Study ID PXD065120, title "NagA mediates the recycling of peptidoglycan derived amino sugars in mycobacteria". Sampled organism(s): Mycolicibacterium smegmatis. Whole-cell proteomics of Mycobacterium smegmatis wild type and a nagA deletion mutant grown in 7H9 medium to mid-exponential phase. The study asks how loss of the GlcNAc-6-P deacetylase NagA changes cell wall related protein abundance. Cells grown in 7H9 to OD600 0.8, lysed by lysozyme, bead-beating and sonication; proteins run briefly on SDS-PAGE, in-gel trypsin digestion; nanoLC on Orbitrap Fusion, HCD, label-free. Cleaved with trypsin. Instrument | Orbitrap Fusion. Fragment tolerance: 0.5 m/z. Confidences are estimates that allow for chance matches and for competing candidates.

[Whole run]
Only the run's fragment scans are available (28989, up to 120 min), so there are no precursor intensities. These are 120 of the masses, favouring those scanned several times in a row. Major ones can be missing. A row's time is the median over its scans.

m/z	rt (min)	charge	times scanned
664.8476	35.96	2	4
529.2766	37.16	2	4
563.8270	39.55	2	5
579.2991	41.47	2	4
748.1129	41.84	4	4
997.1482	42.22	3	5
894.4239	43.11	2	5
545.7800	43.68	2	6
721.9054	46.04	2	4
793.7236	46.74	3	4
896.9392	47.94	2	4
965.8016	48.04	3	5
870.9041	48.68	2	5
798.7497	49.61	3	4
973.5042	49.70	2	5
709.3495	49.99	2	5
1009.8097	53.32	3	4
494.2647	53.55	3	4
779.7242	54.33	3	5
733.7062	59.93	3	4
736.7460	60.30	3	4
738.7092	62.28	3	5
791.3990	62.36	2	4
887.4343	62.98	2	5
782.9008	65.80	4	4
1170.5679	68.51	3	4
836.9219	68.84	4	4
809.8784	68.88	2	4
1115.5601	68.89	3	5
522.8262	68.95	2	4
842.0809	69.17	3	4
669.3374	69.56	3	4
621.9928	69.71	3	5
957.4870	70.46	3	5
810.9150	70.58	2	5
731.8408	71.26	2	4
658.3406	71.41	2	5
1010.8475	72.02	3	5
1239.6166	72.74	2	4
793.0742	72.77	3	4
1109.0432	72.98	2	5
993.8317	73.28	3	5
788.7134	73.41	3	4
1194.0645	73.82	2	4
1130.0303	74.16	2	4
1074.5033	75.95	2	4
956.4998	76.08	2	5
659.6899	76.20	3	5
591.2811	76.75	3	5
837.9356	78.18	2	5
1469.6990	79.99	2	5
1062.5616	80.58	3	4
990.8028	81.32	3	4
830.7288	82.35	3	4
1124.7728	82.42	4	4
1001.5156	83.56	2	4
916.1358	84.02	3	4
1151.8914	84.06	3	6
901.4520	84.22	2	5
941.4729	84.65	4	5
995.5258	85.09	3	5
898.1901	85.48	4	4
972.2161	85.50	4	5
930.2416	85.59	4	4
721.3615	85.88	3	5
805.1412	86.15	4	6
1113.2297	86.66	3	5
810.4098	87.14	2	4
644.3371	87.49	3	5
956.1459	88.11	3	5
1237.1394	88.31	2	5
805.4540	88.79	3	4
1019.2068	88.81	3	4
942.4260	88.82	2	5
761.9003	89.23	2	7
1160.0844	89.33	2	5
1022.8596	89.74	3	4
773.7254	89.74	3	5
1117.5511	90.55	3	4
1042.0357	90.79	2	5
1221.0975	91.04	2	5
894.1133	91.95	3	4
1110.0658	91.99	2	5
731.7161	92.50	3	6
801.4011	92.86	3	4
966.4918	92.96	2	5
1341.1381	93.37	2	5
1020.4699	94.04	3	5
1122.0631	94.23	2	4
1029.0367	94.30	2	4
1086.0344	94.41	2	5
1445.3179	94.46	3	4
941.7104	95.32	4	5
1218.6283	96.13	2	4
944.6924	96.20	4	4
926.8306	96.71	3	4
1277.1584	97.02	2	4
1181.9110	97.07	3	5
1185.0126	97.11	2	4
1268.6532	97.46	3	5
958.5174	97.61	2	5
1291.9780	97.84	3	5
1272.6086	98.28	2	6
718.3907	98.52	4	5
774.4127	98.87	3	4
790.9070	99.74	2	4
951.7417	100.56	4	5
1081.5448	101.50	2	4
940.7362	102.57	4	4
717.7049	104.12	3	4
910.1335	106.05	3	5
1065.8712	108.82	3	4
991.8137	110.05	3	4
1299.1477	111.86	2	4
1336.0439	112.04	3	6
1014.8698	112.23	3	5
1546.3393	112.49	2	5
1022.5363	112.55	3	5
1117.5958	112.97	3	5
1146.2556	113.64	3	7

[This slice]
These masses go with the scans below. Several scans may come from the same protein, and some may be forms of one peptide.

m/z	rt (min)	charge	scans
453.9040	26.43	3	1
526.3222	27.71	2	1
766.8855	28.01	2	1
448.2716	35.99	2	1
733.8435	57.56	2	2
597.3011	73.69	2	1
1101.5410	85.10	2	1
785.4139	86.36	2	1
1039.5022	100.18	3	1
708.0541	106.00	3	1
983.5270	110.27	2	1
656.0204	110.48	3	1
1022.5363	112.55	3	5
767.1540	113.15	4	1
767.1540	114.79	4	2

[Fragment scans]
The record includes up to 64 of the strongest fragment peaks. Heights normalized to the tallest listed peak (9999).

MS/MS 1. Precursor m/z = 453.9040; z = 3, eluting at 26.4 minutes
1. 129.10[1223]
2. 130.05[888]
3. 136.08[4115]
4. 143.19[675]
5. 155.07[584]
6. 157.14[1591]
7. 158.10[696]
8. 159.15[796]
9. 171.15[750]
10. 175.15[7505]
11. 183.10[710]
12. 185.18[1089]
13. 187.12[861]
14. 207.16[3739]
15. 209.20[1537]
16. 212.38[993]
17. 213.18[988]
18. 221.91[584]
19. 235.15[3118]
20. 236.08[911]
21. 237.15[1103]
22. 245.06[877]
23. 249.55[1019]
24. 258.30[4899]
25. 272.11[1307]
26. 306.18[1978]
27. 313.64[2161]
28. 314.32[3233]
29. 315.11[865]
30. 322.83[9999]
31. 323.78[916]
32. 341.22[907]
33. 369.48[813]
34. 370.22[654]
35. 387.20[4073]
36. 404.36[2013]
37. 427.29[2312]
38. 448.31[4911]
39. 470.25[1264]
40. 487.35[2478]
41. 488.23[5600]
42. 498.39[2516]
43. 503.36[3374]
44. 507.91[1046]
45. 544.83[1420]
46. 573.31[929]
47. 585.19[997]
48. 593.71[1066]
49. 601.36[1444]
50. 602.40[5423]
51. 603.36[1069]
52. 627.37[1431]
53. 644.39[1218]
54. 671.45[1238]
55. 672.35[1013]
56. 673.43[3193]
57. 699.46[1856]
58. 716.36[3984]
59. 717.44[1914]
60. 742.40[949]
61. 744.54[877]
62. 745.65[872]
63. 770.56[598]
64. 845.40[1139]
Proposed sequence: RDDTLDEAIRR
Assignment confidence: 99%
Assigned peaks: 175.15 -> y(1); 258.30 -> y(4)²⁺; 644.39 -> y(5); 322.83 -> y(5)²⁺; 487.35 -> y(8)²⁺; 544.83 -> y(9)²⁺; 602.40 -> y(10)²⁺; 272.11 -> b(2); 387.20 -> b(3); 488.23 -> b(4); 601.36 -> b(5); 716.36 -> b(6); 845.40 -> b(7); 157.14 -> y(1)-H2O; 427.29 -> y(3)-NH3; 498.39 -> y(4)-NH3; 627.37 -> y(5)-NH3; 742.40 -> y(6)-NH3; 370.22 -> b(3)-NH3; 470.25 -> b(4)-H2O; 129.10 -> a(1); 448.31 -> precursor-H2O³⁺; 717.44 -> b(6) iso1

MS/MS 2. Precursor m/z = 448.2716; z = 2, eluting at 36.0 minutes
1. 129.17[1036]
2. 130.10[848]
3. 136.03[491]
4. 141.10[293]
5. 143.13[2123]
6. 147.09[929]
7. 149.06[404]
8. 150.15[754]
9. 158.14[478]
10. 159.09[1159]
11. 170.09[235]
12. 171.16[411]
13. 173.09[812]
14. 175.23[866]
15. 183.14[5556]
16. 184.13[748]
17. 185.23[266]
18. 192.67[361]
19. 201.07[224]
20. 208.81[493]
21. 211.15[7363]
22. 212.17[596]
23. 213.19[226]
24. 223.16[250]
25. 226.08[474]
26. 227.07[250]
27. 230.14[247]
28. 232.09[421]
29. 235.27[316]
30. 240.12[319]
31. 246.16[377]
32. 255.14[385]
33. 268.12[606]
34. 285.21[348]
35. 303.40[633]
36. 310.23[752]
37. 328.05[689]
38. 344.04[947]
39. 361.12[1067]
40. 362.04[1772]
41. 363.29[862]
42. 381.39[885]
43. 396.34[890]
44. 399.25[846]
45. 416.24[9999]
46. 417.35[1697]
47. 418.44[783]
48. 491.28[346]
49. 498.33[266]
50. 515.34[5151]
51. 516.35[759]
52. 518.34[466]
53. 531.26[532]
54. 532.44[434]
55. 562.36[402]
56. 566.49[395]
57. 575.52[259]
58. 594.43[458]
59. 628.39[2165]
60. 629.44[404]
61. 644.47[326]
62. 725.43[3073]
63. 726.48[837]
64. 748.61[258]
Proposed sequence: AVPLVPSGR
Assignment confidence: 99%
Assigned peaks: 175.23 -> y(1); 232.09 -> y(2); 416.24 -> y(4); 515.34 -> y(5); 628.39 -> y(6); 725.43 -> y(7); 171.16 -> b(2); 268.12 -> b(3); 381.39 -> b(4); 158.14 -> y(1)-NH3; 399.25 -> y(4)-NH3; 498.33 -> y(5)-NH3; 143.13 -> a(2); 240.12 -> a(3); 363.29 -> b(4)-H2O or y(7)²⁺; 417.35 -> y(4) iso1; 516.35 -> y(5) iso1; 629.44 -> y(6) iso1; 726.48 -> y(7) iso1

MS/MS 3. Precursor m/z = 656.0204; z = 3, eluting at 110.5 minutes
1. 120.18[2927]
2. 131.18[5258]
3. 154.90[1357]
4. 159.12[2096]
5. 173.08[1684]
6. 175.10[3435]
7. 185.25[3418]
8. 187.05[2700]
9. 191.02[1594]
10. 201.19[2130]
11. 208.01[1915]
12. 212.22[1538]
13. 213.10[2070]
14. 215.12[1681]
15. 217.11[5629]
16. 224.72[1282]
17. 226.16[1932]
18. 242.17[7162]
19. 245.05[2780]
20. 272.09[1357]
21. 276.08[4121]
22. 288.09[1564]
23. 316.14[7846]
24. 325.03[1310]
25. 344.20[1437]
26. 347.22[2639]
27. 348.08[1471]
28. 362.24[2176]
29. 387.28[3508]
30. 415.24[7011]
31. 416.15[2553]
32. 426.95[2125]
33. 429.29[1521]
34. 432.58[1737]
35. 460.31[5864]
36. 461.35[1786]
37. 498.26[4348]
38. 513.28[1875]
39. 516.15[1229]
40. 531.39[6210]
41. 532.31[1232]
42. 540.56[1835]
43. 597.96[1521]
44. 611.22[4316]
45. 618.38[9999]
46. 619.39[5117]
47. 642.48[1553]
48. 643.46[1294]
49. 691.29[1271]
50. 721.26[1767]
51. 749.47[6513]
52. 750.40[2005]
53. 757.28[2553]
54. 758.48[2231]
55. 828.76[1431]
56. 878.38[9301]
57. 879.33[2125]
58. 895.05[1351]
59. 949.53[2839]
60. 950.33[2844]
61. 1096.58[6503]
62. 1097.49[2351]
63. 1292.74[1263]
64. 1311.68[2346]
Proposed sequence: LQPFAVTIFAEMSALATR
Assignment confidence: 99%
Assigned peaks: 175.10 -> y(1); 276.08 -> y(2); 347.22 -> y(3); 460.31 -> y(4); 531.39 -> y(5); 618.38 -> y(6); 749.47 -> y(7); 878.38 -> y(8); 949.53 -> y(9); 1096.58 -> y(10); 242.17 -> b(2); 513.28 -> y(5)-H2O; 120.18 -> imm(F); 461.35 -> y(4) iso1; 532.31 -> y(5) iso1; 619.39 -> y(6) iso1; 750.40 -> y(7) iso1; 879.33 -> y(8) iso1; 1097.49 -> y(10) iso1

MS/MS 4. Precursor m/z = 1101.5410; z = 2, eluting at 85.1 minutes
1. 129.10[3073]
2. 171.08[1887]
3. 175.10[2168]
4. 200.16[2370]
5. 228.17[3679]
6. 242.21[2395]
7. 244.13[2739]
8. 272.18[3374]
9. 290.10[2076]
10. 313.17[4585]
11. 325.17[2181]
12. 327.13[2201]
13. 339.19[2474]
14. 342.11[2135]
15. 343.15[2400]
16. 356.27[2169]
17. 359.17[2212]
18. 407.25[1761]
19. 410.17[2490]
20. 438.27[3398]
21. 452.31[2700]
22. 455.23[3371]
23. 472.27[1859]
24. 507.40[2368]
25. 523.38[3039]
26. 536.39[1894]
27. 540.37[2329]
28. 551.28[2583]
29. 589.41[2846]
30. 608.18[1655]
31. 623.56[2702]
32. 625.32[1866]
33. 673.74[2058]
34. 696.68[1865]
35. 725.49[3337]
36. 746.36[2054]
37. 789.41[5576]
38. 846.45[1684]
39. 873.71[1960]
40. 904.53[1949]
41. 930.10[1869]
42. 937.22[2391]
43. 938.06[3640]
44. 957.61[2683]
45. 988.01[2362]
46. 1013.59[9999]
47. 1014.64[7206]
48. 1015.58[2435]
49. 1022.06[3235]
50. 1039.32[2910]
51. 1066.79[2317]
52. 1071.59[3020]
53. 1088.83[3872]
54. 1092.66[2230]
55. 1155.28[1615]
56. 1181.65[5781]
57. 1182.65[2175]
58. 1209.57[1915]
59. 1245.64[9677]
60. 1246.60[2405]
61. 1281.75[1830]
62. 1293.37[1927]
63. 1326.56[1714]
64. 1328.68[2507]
Proposed sequence: LGAVNLGQGFPDEDGPVEM[Oxidation]LK
Assignment confidence: 99%
Assigned peaks: 407.25 -> y(3); 536.39 -> y(4); 789.41 -> y(7); 904.53 -> y(8); 1245.64 -> y(11); 623.56 -> y(11)²⁺; 171.08 -> b(2); 242.21 -> b(3); 455.23 -> b(5); 625.32 -> b(7); 957.61 -> b(10); 129.10 -> y(1)-H2O; 438.27 -> b(5)-NH3; 551.28 -> b(6)-NH3; 608.18 -> b(7)-NH3; 1281.75 -> b(13)-NH3; 313.17 -> a(4); 540.37 -> a(6); 725.49 -> y(13)²⁺ or a(8); 1092.66 -> precursor-H2O²⁺; 1246.60 -> y(11) iso1

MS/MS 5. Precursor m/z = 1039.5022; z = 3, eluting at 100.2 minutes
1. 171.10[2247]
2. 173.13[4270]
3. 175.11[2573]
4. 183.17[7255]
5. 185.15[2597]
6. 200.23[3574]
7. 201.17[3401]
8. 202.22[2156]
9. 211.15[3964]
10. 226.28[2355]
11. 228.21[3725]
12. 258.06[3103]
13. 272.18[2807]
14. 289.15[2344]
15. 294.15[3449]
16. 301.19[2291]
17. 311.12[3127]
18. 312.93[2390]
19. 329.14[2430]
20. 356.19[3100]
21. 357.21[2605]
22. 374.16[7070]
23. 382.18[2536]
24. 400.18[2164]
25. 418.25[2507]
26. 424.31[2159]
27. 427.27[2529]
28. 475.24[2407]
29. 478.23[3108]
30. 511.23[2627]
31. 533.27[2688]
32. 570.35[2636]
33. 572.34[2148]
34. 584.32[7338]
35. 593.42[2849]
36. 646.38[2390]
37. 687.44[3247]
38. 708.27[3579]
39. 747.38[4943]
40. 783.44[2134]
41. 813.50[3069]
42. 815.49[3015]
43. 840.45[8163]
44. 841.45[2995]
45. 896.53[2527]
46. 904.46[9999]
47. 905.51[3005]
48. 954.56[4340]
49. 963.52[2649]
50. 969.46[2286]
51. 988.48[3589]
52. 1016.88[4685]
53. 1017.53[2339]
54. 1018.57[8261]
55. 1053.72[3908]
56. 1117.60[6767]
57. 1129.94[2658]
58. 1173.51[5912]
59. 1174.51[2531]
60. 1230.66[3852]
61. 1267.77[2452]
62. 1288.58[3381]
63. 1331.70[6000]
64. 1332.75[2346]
Proposed sequence: SIGAAEAATAAGIGPSYNILDGFEGHLDENR
Assignment confidence: 99%
Assigned peaks: 175.11 -> y(1); 289.15 -> y(2); 418.25 -> y(3); 533.27 -> y(4); 646.38 -> y(5); 783.44 -> y(6); 840.45 -> y(7); 969.46 -> y(8); 1173.51 -> y(10); 1288.58 -> y(11); 988.48 -> y(17)²⁺; 1016.88 -> y(18)²⁺; 258.06 -> b(3); 329.14 -> b(4); 272.18 -> y(2)-NH3; 183.17 -> b(2)-H2O; 382.18 -> b(5)-H2O; 511.23 -> b(6)-H2O; 963.52 -> b(21)-H2O²⁺; 173.13 -> a(2); 572.34 -> a(7); 400.18 -> b(5) or y(3)-H2O; 896.53 -> y(15)²⁺ or b(11)-H2O; 841.45 -> y(7) iso1; 1174.51 -> y(10) iso1

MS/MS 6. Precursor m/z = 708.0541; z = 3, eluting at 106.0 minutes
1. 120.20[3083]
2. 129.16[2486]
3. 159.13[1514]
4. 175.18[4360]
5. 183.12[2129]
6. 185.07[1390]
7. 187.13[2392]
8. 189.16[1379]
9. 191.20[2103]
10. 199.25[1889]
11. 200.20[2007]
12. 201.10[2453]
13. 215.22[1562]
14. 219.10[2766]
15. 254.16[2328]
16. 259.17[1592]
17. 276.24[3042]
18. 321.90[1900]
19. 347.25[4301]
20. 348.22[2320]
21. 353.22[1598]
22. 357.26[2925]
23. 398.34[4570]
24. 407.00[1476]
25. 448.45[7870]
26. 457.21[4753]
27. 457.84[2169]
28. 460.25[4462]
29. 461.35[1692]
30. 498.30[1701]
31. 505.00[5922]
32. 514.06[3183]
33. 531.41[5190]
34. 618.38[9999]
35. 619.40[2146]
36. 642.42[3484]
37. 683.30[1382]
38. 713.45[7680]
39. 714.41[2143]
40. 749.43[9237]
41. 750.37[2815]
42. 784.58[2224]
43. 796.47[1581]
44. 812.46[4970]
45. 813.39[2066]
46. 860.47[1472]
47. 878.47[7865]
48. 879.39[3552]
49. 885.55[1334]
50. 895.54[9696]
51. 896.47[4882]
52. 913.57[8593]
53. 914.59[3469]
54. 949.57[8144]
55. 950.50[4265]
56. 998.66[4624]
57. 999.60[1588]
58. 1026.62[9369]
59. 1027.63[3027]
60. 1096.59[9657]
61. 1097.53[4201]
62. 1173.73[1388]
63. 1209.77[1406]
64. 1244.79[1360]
Compared with scan 3, the neutral mass is about 156.10 Da heavier. Recurring here: that scan's y(3), y(4), y(5), y(6), y(7), y(8), y(9) and y(10). Moved by the same mass: that scan's b(2) to 398.34 (b(3) here).
Proposed sequence: RLQPFAVTIFAEMSALATR
Assignment confidence: 99%
Assigned peaks: 175.18 -> y(1); 276.24 -> y(2); 347.25 -> y(3); 460.25 -> y(4); 531.41 -> y(5); 618.38 -> y(6); 749.43 -> y(7); 878.47 -> y(8); 949.57 -> y(9); 1096.59 -> y(10); 1209.77 -> y(11); 398.34 -> b(3); 642.42 -> b(5); 321.90 -> b(5)²⁺; 713.45 -> b(6); 357.26 -> b(6)²⁺; 812.46 -> b(7); 407.00 -> b(7)²⁺; 913.57 -> b(8); 457.21 -> b(8)²⁺; 1026.62 -> b(9); 514.06 -> b(9)²⁺; 1173.73 -> b(10); 1244.79 -> b(11); 796.47 -> b(14)²⁺; 259.17 -> y(2)-NH3; 860.47 -> y(8)-H2O; 895.54 -> b(8)-H2O; 505.00 -> b(9)-H2O²⁺; 129.16 -> a(1); 885.55 -> a(8); 120.20 -> imm(F); 461.35 -> y(4) iso1; 619.40 -> y(6) iso1; 714.41 -> b(6) iso1; 750.37 -> y(7) iso1; 813.39 -> b(7) iso1; 879.39 -> y(8) iso1; 896.47 -> b(8)-H2O iso1; 914.59 -> b(8) iso1; 950.50 -> y(9) iso1; 1027.63 -> b(9) iso1; 1097.53 -> y(10) iso1

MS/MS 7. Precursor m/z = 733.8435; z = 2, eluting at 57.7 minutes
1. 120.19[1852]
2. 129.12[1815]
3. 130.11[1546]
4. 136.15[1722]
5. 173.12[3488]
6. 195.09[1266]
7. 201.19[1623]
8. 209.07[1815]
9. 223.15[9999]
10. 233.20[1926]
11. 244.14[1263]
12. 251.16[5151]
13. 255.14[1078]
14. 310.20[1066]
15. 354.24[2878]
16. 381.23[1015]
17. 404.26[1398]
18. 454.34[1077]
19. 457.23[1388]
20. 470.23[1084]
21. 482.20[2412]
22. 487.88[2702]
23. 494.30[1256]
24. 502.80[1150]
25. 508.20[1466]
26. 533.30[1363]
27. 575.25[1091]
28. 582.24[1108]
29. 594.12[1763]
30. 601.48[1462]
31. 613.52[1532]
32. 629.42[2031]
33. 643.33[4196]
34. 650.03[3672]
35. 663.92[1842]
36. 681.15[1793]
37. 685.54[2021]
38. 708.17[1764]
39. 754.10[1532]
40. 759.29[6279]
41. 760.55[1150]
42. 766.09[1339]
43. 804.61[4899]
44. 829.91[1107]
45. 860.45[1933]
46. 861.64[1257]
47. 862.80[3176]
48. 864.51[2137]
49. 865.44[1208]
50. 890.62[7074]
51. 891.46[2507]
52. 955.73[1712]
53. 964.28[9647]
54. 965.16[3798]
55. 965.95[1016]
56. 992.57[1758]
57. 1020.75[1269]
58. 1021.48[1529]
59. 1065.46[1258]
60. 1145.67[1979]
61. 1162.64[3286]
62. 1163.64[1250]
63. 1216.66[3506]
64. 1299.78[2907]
Proposed sequence: SYAGDITPEEAWK
Assignment confidence: 99%
Assigned peaks: 404.26 -> y(3); 533.30 -> y(4); 759.29 -> y(6); 860.45 -> y(7); 1145.67 -> y(10); 1216.66 -> y(11); 251.16 -> b(2); 494.30 -> b(5); 129.12 -> y(1)-H2O; 233.20 -> b(2)-H2O; 223.15 -> a(2); 136.15 -> imm(Y); 861.64 -> y(7) iso1

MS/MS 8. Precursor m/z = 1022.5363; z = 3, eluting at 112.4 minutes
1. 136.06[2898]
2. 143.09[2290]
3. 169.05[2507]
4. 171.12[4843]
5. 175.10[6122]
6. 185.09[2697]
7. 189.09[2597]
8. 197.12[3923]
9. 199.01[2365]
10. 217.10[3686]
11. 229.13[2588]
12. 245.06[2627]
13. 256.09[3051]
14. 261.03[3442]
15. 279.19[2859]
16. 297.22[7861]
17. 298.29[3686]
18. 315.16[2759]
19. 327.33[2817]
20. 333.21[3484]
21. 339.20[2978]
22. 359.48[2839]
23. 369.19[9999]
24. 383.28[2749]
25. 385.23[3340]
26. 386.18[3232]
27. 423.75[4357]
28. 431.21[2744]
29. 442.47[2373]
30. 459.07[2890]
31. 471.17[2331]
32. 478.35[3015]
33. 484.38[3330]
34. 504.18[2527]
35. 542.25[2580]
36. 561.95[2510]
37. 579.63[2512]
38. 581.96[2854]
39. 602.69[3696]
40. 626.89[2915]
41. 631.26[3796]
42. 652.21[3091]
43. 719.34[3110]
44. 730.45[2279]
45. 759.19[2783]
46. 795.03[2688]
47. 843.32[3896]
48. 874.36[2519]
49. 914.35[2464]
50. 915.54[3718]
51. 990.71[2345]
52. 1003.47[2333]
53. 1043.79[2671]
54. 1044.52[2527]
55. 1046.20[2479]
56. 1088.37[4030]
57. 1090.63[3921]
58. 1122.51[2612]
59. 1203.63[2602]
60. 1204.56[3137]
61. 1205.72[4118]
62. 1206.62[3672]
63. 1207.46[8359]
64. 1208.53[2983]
Proposed sequence: AVAALAVEHDLLVITDEVYEALVFDGHR
Assignment confidence: 99%
Assigned peaks: 175.10 -> y(1); 369.19 -> y(3); 185.09 -> y(3)²⁺; 484.38 -> y(4); 631.26 -> y(5); 730.45 -> y(6); 843.32 -> y(7); 914.35 -> y(8); 1206.62 -> y(10); 171.12 -> b(2); 1090.63 -> b(11); 1203.63 -> b(12); 652.21 -> b(13)²⁺; 759.19 -> b(15)²⁺; 143.09 -> a(2); 136.06 -> imm(Y)

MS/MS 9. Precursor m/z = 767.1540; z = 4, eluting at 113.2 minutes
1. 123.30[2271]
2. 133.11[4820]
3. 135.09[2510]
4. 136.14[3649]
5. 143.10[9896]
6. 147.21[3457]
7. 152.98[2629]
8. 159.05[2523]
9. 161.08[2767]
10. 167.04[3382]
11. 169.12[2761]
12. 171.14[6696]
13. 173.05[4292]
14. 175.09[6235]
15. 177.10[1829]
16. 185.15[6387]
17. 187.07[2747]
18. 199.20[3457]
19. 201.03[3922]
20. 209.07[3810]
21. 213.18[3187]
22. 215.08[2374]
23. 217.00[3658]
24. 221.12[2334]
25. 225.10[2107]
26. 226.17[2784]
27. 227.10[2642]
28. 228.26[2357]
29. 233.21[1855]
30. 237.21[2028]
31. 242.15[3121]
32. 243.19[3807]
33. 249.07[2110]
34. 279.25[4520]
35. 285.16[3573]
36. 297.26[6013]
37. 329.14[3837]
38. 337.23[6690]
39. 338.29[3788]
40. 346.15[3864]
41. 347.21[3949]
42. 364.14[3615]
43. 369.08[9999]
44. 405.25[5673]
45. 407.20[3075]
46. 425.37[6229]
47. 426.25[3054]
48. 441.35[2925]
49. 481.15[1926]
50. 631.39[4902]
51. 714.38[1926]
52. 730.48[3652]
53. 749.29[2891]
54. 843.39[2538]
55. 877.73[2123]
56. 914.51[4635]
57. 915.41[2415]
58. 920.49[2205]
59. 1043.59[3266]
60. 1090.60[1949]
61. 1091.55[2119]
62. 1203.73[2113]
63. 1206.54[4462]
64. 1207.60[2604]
Same neutral mass as scan 8, at another charge. Shared peaks include scan 8's y(1), y(3), y(3)²⁺, y(5), y(6), y(7), y(8) and y(10).
Proposed sequence: AVAALAVEHDLLVITDEVYEALVFDGHR
Assignment confidence: 90%
Assigned peaks: 175.09 -> y(1); 369.08 -> y(3); 185.15 -> y(3)²⁺; 631.39 -> y(5); 730.48 -> y(6); 843.39 -> y(7); 914.51 -> y(8); 1043.59 -> y(9); 1206.54 -> y(10); 171.14 -> b(2); 242.15 -> b(3); 1090.60 -> b(11); 1203.73 -> b(12); 152.98 -> b(2)-H2O; 143.10 -> a(2); 136.14 -> imm(Y); 915.41 -> y(8) iso1; 1207.60 -> y(10) iso1

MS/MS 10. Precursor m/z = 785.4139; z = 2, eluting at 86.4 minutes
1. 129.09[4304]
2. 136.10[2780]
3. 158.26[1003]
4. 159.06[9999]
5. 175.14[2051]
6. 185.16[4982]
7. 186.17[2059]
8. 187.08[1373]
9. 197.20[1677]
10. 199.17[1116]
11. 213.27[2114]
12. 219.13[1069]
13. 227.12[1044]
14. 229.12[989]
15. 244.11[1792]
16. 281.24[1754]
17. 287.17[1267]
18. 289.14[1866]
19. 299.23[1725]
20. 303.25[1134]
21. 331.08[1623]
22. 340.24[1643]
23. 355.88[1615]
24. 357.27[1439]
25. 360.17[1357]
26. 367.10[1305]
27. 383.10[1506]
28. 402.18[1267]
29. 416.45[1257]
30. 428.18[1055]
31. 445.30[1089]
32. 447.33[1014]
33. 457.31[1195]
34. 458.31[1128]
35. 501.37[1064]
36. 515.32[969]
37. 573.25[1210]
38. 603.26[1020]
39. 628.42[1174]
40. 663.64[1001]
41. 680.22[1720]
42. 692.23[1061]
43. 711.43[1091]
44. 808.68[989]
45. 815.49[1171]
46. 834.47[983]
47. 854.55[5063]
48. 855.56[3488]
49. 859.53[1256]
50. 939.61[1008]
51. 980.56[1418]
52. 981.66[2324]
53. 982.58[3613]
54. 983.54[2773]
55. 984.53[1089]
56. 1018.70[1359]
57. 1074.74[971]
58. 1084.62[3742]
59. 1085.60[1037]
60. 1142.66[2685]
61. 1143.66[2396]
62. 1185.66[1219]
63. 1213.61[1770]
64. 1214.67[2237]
Proposed sequence: IGWAC[Carbamidomethyl]GAPELIAGVR
Assignment confidence: 99%
Assigned peaks: 175.14 -> y(1); 331.08 -> y(3); 402.18 -> y(4); 515.32 -> y(5); 628.42 -> y(6); 854.55 -> y(8); 982.58 -> y(10); 1142.66 -> y(11); 1213.61 -> y(12); 357.27 -> b(3); 428.18 -> b(4); 159.06 -> imm(W); 855.56 -> y(8) iso1; 983.54 -> y(10) iso1; 1143.66 -> y(11) iso1

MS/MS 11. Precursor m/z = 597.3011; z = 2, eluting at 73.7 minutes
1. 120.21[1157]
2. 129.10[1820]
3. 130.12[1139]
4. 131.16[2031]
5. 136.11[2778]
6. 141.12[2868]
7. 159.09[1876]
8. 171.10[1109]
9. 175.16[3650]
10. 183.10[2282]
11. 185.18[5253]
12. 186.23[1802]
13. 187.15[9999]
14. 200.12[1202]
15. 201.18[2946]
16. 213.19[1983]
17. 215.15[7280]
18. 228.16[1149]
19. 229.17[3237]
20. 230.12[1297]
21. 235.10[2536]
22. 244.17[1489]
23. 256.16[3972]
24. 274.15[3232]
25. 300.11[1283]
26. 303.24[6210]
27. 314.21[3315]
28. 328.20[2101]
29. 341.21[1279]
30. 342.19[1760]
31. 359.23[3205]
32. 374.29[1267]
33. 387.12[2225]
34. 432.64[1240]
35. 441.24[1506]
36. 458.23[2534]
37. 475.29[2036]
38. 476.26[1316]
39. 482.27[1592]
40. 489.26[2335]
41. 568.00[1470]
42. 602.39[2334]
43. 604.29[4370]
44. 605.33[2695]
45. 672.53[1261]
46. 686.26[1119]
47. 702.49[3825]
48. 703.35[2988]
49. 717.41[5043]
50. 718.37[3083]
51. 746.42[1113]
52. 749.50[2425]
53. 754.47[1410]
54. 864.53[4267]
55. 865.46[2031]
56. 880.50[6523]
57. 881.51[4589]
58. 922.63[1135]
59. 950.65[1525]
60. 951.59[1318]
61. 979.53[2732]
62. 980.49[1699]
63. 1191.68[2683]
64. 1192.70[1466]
Proposed sequence: DVVYIEWNR
Assignment confidence: 99%
Assigned peaks: 175.16 -> y(1); 475.29 -> y(3); 604.29 -> y(4); 717.41 -> y(5); 359.23 -> y(5)²⁺; 880.50 -> y(6); 979.53 -> y(7); 215.15 -> b(2); 314.21 -> b(3); 458.23 -> y(3)-NH3; 187.15 -> a(2); 136.11 -> imm(Y); 159.09 -> imm(W); 718.37 -> y(5) iso1; 881.51 -> y(6) iso1; 980.49 -> y(7) iso1

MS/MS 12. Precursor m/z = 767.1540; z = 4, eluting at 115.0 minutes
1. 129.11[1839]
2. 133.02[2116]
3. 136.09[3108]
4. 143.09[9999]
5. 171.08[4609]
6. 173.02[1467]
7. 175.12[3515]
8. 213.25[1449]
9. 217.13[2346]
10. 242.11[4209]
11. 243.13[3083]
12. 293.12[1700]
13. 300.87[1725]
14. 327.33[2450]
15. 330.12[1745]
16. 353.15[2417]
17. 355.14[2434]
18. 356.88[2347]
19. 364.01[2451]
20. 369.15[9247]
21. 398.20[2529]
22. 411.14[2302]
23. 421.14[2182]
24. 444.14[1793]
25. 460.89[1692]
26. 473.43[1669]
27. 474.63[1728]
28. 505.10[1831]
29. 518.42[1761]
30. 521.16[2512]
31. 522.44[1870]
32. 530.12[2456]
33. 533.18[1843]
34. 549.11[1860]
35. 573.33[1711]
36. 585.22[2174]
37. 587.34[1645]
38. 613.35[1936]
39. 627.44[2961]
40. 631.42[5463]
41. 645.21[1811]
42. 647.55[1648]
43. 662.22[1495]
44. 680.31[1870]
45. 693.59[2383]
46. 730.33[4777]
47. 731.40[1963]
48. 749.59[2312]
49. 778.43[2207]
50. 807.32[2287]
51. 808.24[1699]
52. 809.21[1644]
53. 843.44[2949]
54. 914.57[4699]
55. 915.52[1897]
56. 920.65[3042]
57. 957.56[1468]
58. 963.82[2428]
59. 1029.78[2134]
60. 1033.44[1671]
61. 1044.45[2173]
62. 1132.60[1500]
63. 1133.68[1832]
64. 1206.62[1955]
Same precursor as scan 9, but 2 min later. Shared peaks include scan 9's b(3), y(1), y(3), y(5), y(6), y(7), y(8) and y(10).
Proposed sequence: AVAALAVEHDLLVITDEVYEALVFDGHR
Assignment confidence: 90%
Assigned peaks: 175.12 -> y(1); 369.15 -> y(3); 631.42 -> y(5); 730.33 -> y(6); 843.44 -> y(7); 914.57 -> y(8); 522.44 -> y(9)²⁺; 1206.62 -> y(10); 171.08 -> b(2); 242.11 -> b(3); 143.09 -> a(2); 136.09 -> imm(Y); 731.40 -> y(6) iso1; 915.52 -> y(8) iso1

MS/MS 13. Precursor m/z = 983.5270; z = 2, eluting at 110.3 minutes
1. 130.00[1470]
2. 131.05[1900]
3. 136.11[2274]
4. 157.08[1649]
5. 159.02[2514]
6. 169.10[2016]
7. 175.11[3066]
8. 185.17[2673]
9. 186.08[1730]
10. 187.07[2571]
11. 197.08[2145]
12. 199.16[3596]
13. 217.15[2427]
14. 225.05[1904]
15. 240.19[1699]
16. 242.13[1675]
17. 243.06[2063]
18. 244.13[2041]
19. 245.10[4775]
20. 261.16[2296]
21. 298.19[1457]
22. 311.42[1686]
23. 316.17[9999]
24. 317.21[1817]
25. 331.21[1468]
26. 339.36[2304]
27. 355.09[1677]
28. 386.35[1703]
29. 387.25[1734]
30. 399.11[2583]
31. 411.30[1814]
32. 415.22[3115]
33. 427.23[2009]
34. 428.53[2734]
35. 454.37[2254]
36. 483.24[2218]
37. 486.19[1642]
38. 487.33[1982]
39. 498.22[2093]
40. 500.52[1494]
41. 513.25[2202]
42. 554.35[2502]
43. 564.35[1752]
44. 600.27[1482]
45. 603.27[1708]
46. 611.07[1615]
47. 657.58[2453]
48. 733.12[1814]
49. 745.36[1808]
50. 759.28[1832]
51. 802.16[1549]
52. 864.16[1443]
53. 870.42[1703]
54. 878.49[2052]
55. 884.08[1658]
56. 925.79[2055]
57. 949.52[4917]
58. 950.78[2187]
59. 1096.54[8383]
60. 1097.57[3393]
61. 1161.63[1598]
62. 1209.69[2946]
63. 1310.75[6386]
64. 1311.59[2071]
The same neutral mass as scan 3, in a different charge state and at about the same time. The peaks in common include that scan's b(2), y(1), y(8), y(9) and y(10).
Proposed sequence: LQPFAVTIFAEMSALATR
Assignment confidence: 99%
Assigned peaks: 175.11 -> y(1); 878.49 -> y(8); 949.52 -> y(9); 1096.54 -> y(10); 1209.69 -> y(11); 1310.75 -> y(12); 242.13 -> b(2); 339.36 -> b(3); 486.19 -> b(4); 870.42 -> b(8); 157.08 -> y(1)-H2O; 1097.57 -> y(10) iso1; 1311.59 -> y(12) iso1

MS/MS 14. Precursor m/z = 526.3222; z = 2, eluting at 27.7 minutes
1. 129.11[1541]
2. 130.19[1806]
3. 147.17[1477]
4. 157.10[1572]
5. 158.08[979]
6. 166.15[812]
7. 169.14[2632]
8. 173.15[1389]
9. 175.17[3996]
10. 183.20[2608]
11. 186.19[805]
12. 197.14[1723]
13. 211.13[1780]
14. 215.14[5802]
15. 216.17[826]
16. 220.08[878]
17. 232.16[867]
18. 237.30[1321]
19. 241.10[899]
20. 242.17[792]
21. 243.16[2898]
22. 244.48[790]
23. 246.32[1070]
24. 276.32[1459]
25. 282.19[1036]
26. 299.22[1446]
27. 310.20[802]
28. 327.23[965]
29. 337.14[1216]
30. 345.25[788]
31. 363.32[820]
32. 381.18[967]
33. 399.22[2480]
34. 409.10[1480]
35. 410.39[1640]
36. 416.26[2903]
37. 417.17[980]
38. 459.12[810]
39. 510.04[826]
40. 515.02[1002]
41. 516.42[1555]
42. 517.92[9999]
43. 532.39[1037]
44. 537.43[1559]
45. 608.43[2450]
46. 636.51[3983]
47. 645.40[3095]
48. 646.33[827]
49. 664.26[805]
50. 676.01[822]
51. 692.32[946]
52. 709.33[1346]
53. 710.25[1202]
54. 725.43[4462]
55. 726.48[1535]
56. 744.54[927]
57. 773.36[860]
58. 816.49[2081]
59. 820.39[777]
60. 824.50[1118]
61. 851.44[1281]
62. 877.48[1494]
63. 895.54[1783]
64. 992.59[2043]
Relative to scan 2, the neutral mass is about 156.10 Da heavier. Shared peaks include that scan's y(1), y(2), y(4) and y(7). Moved by the same mass: scan 2's b(2) to 327.23 (b(3) here), b(4) to 537.43 (b(5) here).
Proposed sequence: RAVPLVPSGR
Assignment confidence: 99%
Assigned peaks: 175.17 -> y(1); 232.16 -> y(2); 416.26 -> y(4); 725.43 -> y(7); 363.32 -> y(7)²⁺; 824.50 -> y(8); 895.54 -> y(9); 327.23 -> b(3); 537.43 -> b(5); 636.51 -> b(6); 820.39 -> b(8); 877.48 -> b(9); 157.10 -> y(1)-H2O; 215.14 -> y(2)-NH3; 399.22 -> y(4)-NH3; 211.13 -> b(2)-NH3; 310.20 -> b(3)-NH3; 129.11 -> a(1); 299.22 -> a(3); 417.17 -> y(4) iso1; 726.48 -> y(7) iso1

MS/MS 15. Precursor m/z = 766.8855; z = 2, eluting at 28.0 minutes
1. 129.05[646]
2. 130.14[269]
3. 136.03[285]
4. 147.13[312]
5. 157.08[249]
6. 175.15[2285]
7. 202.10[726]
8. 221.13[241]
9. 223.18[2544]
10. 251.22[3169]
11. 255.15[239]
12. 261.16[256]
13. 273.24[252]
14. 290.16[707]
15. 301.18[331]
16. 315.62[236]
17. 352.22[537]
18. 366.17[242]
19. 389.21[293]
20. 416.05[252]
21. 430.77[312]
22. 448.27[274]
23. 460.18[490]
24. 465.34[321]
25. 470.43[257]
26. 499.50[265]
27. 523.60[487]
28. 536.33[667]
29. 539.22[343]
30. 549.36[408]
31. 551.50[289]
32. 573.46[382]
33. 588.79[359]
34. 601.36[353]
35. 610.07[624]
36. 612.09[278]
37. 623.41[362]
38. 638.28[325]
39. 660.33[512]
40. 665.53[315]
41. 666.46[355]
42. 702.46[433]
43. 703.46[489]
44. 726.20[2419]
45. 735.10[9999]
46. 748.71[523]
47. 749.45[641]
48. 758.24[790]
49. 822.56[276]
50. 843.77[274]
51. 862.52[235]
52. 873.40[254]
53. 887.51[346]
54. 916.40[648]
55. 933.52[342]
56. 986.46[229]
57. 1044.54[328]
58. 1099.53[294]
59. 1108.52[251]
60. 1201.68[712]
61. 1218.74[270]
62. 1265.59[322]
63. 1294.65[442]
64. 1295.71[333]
Proposed sequence: HLTLASYPGM[Oxidation]RDR
Assignment confidence: 99%
Assigned peaks: 175.15 -> y(1); 290.16 -> y(2); 251.22 -> b(2); 352.22 -> b(3); 465.34 -> b(4); 536.33 -> b(5); 623.41 -> b(6); 157.08 -> y(1)-H2O; 1265.59 -> y(11)-NH3; 223.18 -> a(2); 136.03 -> imm(Y)

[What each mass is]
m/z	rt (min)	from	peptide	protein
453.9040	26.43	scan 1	RDDTLDEAIRR	PLP-dependent aminotransferases (A0R470)
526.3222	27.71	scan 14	RAVPLVPSGR	PLP-dependent aminotransferases (A0R470)
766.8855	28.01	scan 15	HLTLASYPGM[Oxidation]RDR	PLP-dependent aminotransferases (A0R470)
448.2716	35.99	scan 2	AVPLVPSGR	PLP-dependent aminotransferases (A0R470)
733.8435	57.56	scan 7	SYAGDITPEEAWK	Rhodanese domain protein (I7FWY8)
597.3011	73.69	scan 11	DVVYIEWNR	Rhodanese domain protein (I7FWY8)
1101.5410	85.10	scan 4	LGAVNLGQGFPDEDGPVEM[Oxidation]LK	PLP-dependent aminotransferases (A0R470)
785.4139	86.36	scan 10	IGWAC[Carbamidomethyl]GAPELIAGVR	PLP-dependent aminotransferases (A0R470)
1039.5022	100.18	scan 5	SIGAAEAATAAGIGPSYNILDGFEGHLDENR	Rhodanese domain protein (I7FWY8)
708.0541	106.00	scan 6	RLQPFAVTIFAEMSALATR	PLP-dependent aminotransferases (A0R470)
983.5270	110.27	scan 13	LQPFAVTIFAEMSALATR	PLP-dependent aminotransferases (A0R470)
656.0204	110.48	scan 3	LQPFAVTIFAEMSALATR	PLP-dependent aminotransferases (A0R470)
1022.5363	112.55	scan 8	AVAALAVEHDLLVITDEVYEALVFDGHR	PLP-dependent aminotransferases (A0R470)
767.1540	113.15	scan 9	AVAALAVEHDLLVITDEVYEALVFDGHR	PLP-dependent aminotransferases (A0R470)
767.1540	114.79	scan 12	AVAALAVEHDLLVITDEVYEALVFDGHR	PLP-dependent aminotransferases (A0R470)

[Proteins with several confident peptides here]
- Scans 1, 2, 3, 4, 6, 8, 9, 10, 12, 13, 14 and 15: 9 peptides of PLP-dependent aminotransferases (MSMEG_5725, A0R470). These scans cover residues 5-44, 134-143, 183-223, 241-255 and 373-383 of its 390 residues.
- Scans 5, 7 and 11: 3 peptides of Rhodanese domain protein (MSMEI_0752, I7FWY8). These scans cover residues 2-14, 47-55 and 89-119 of its 136 residues.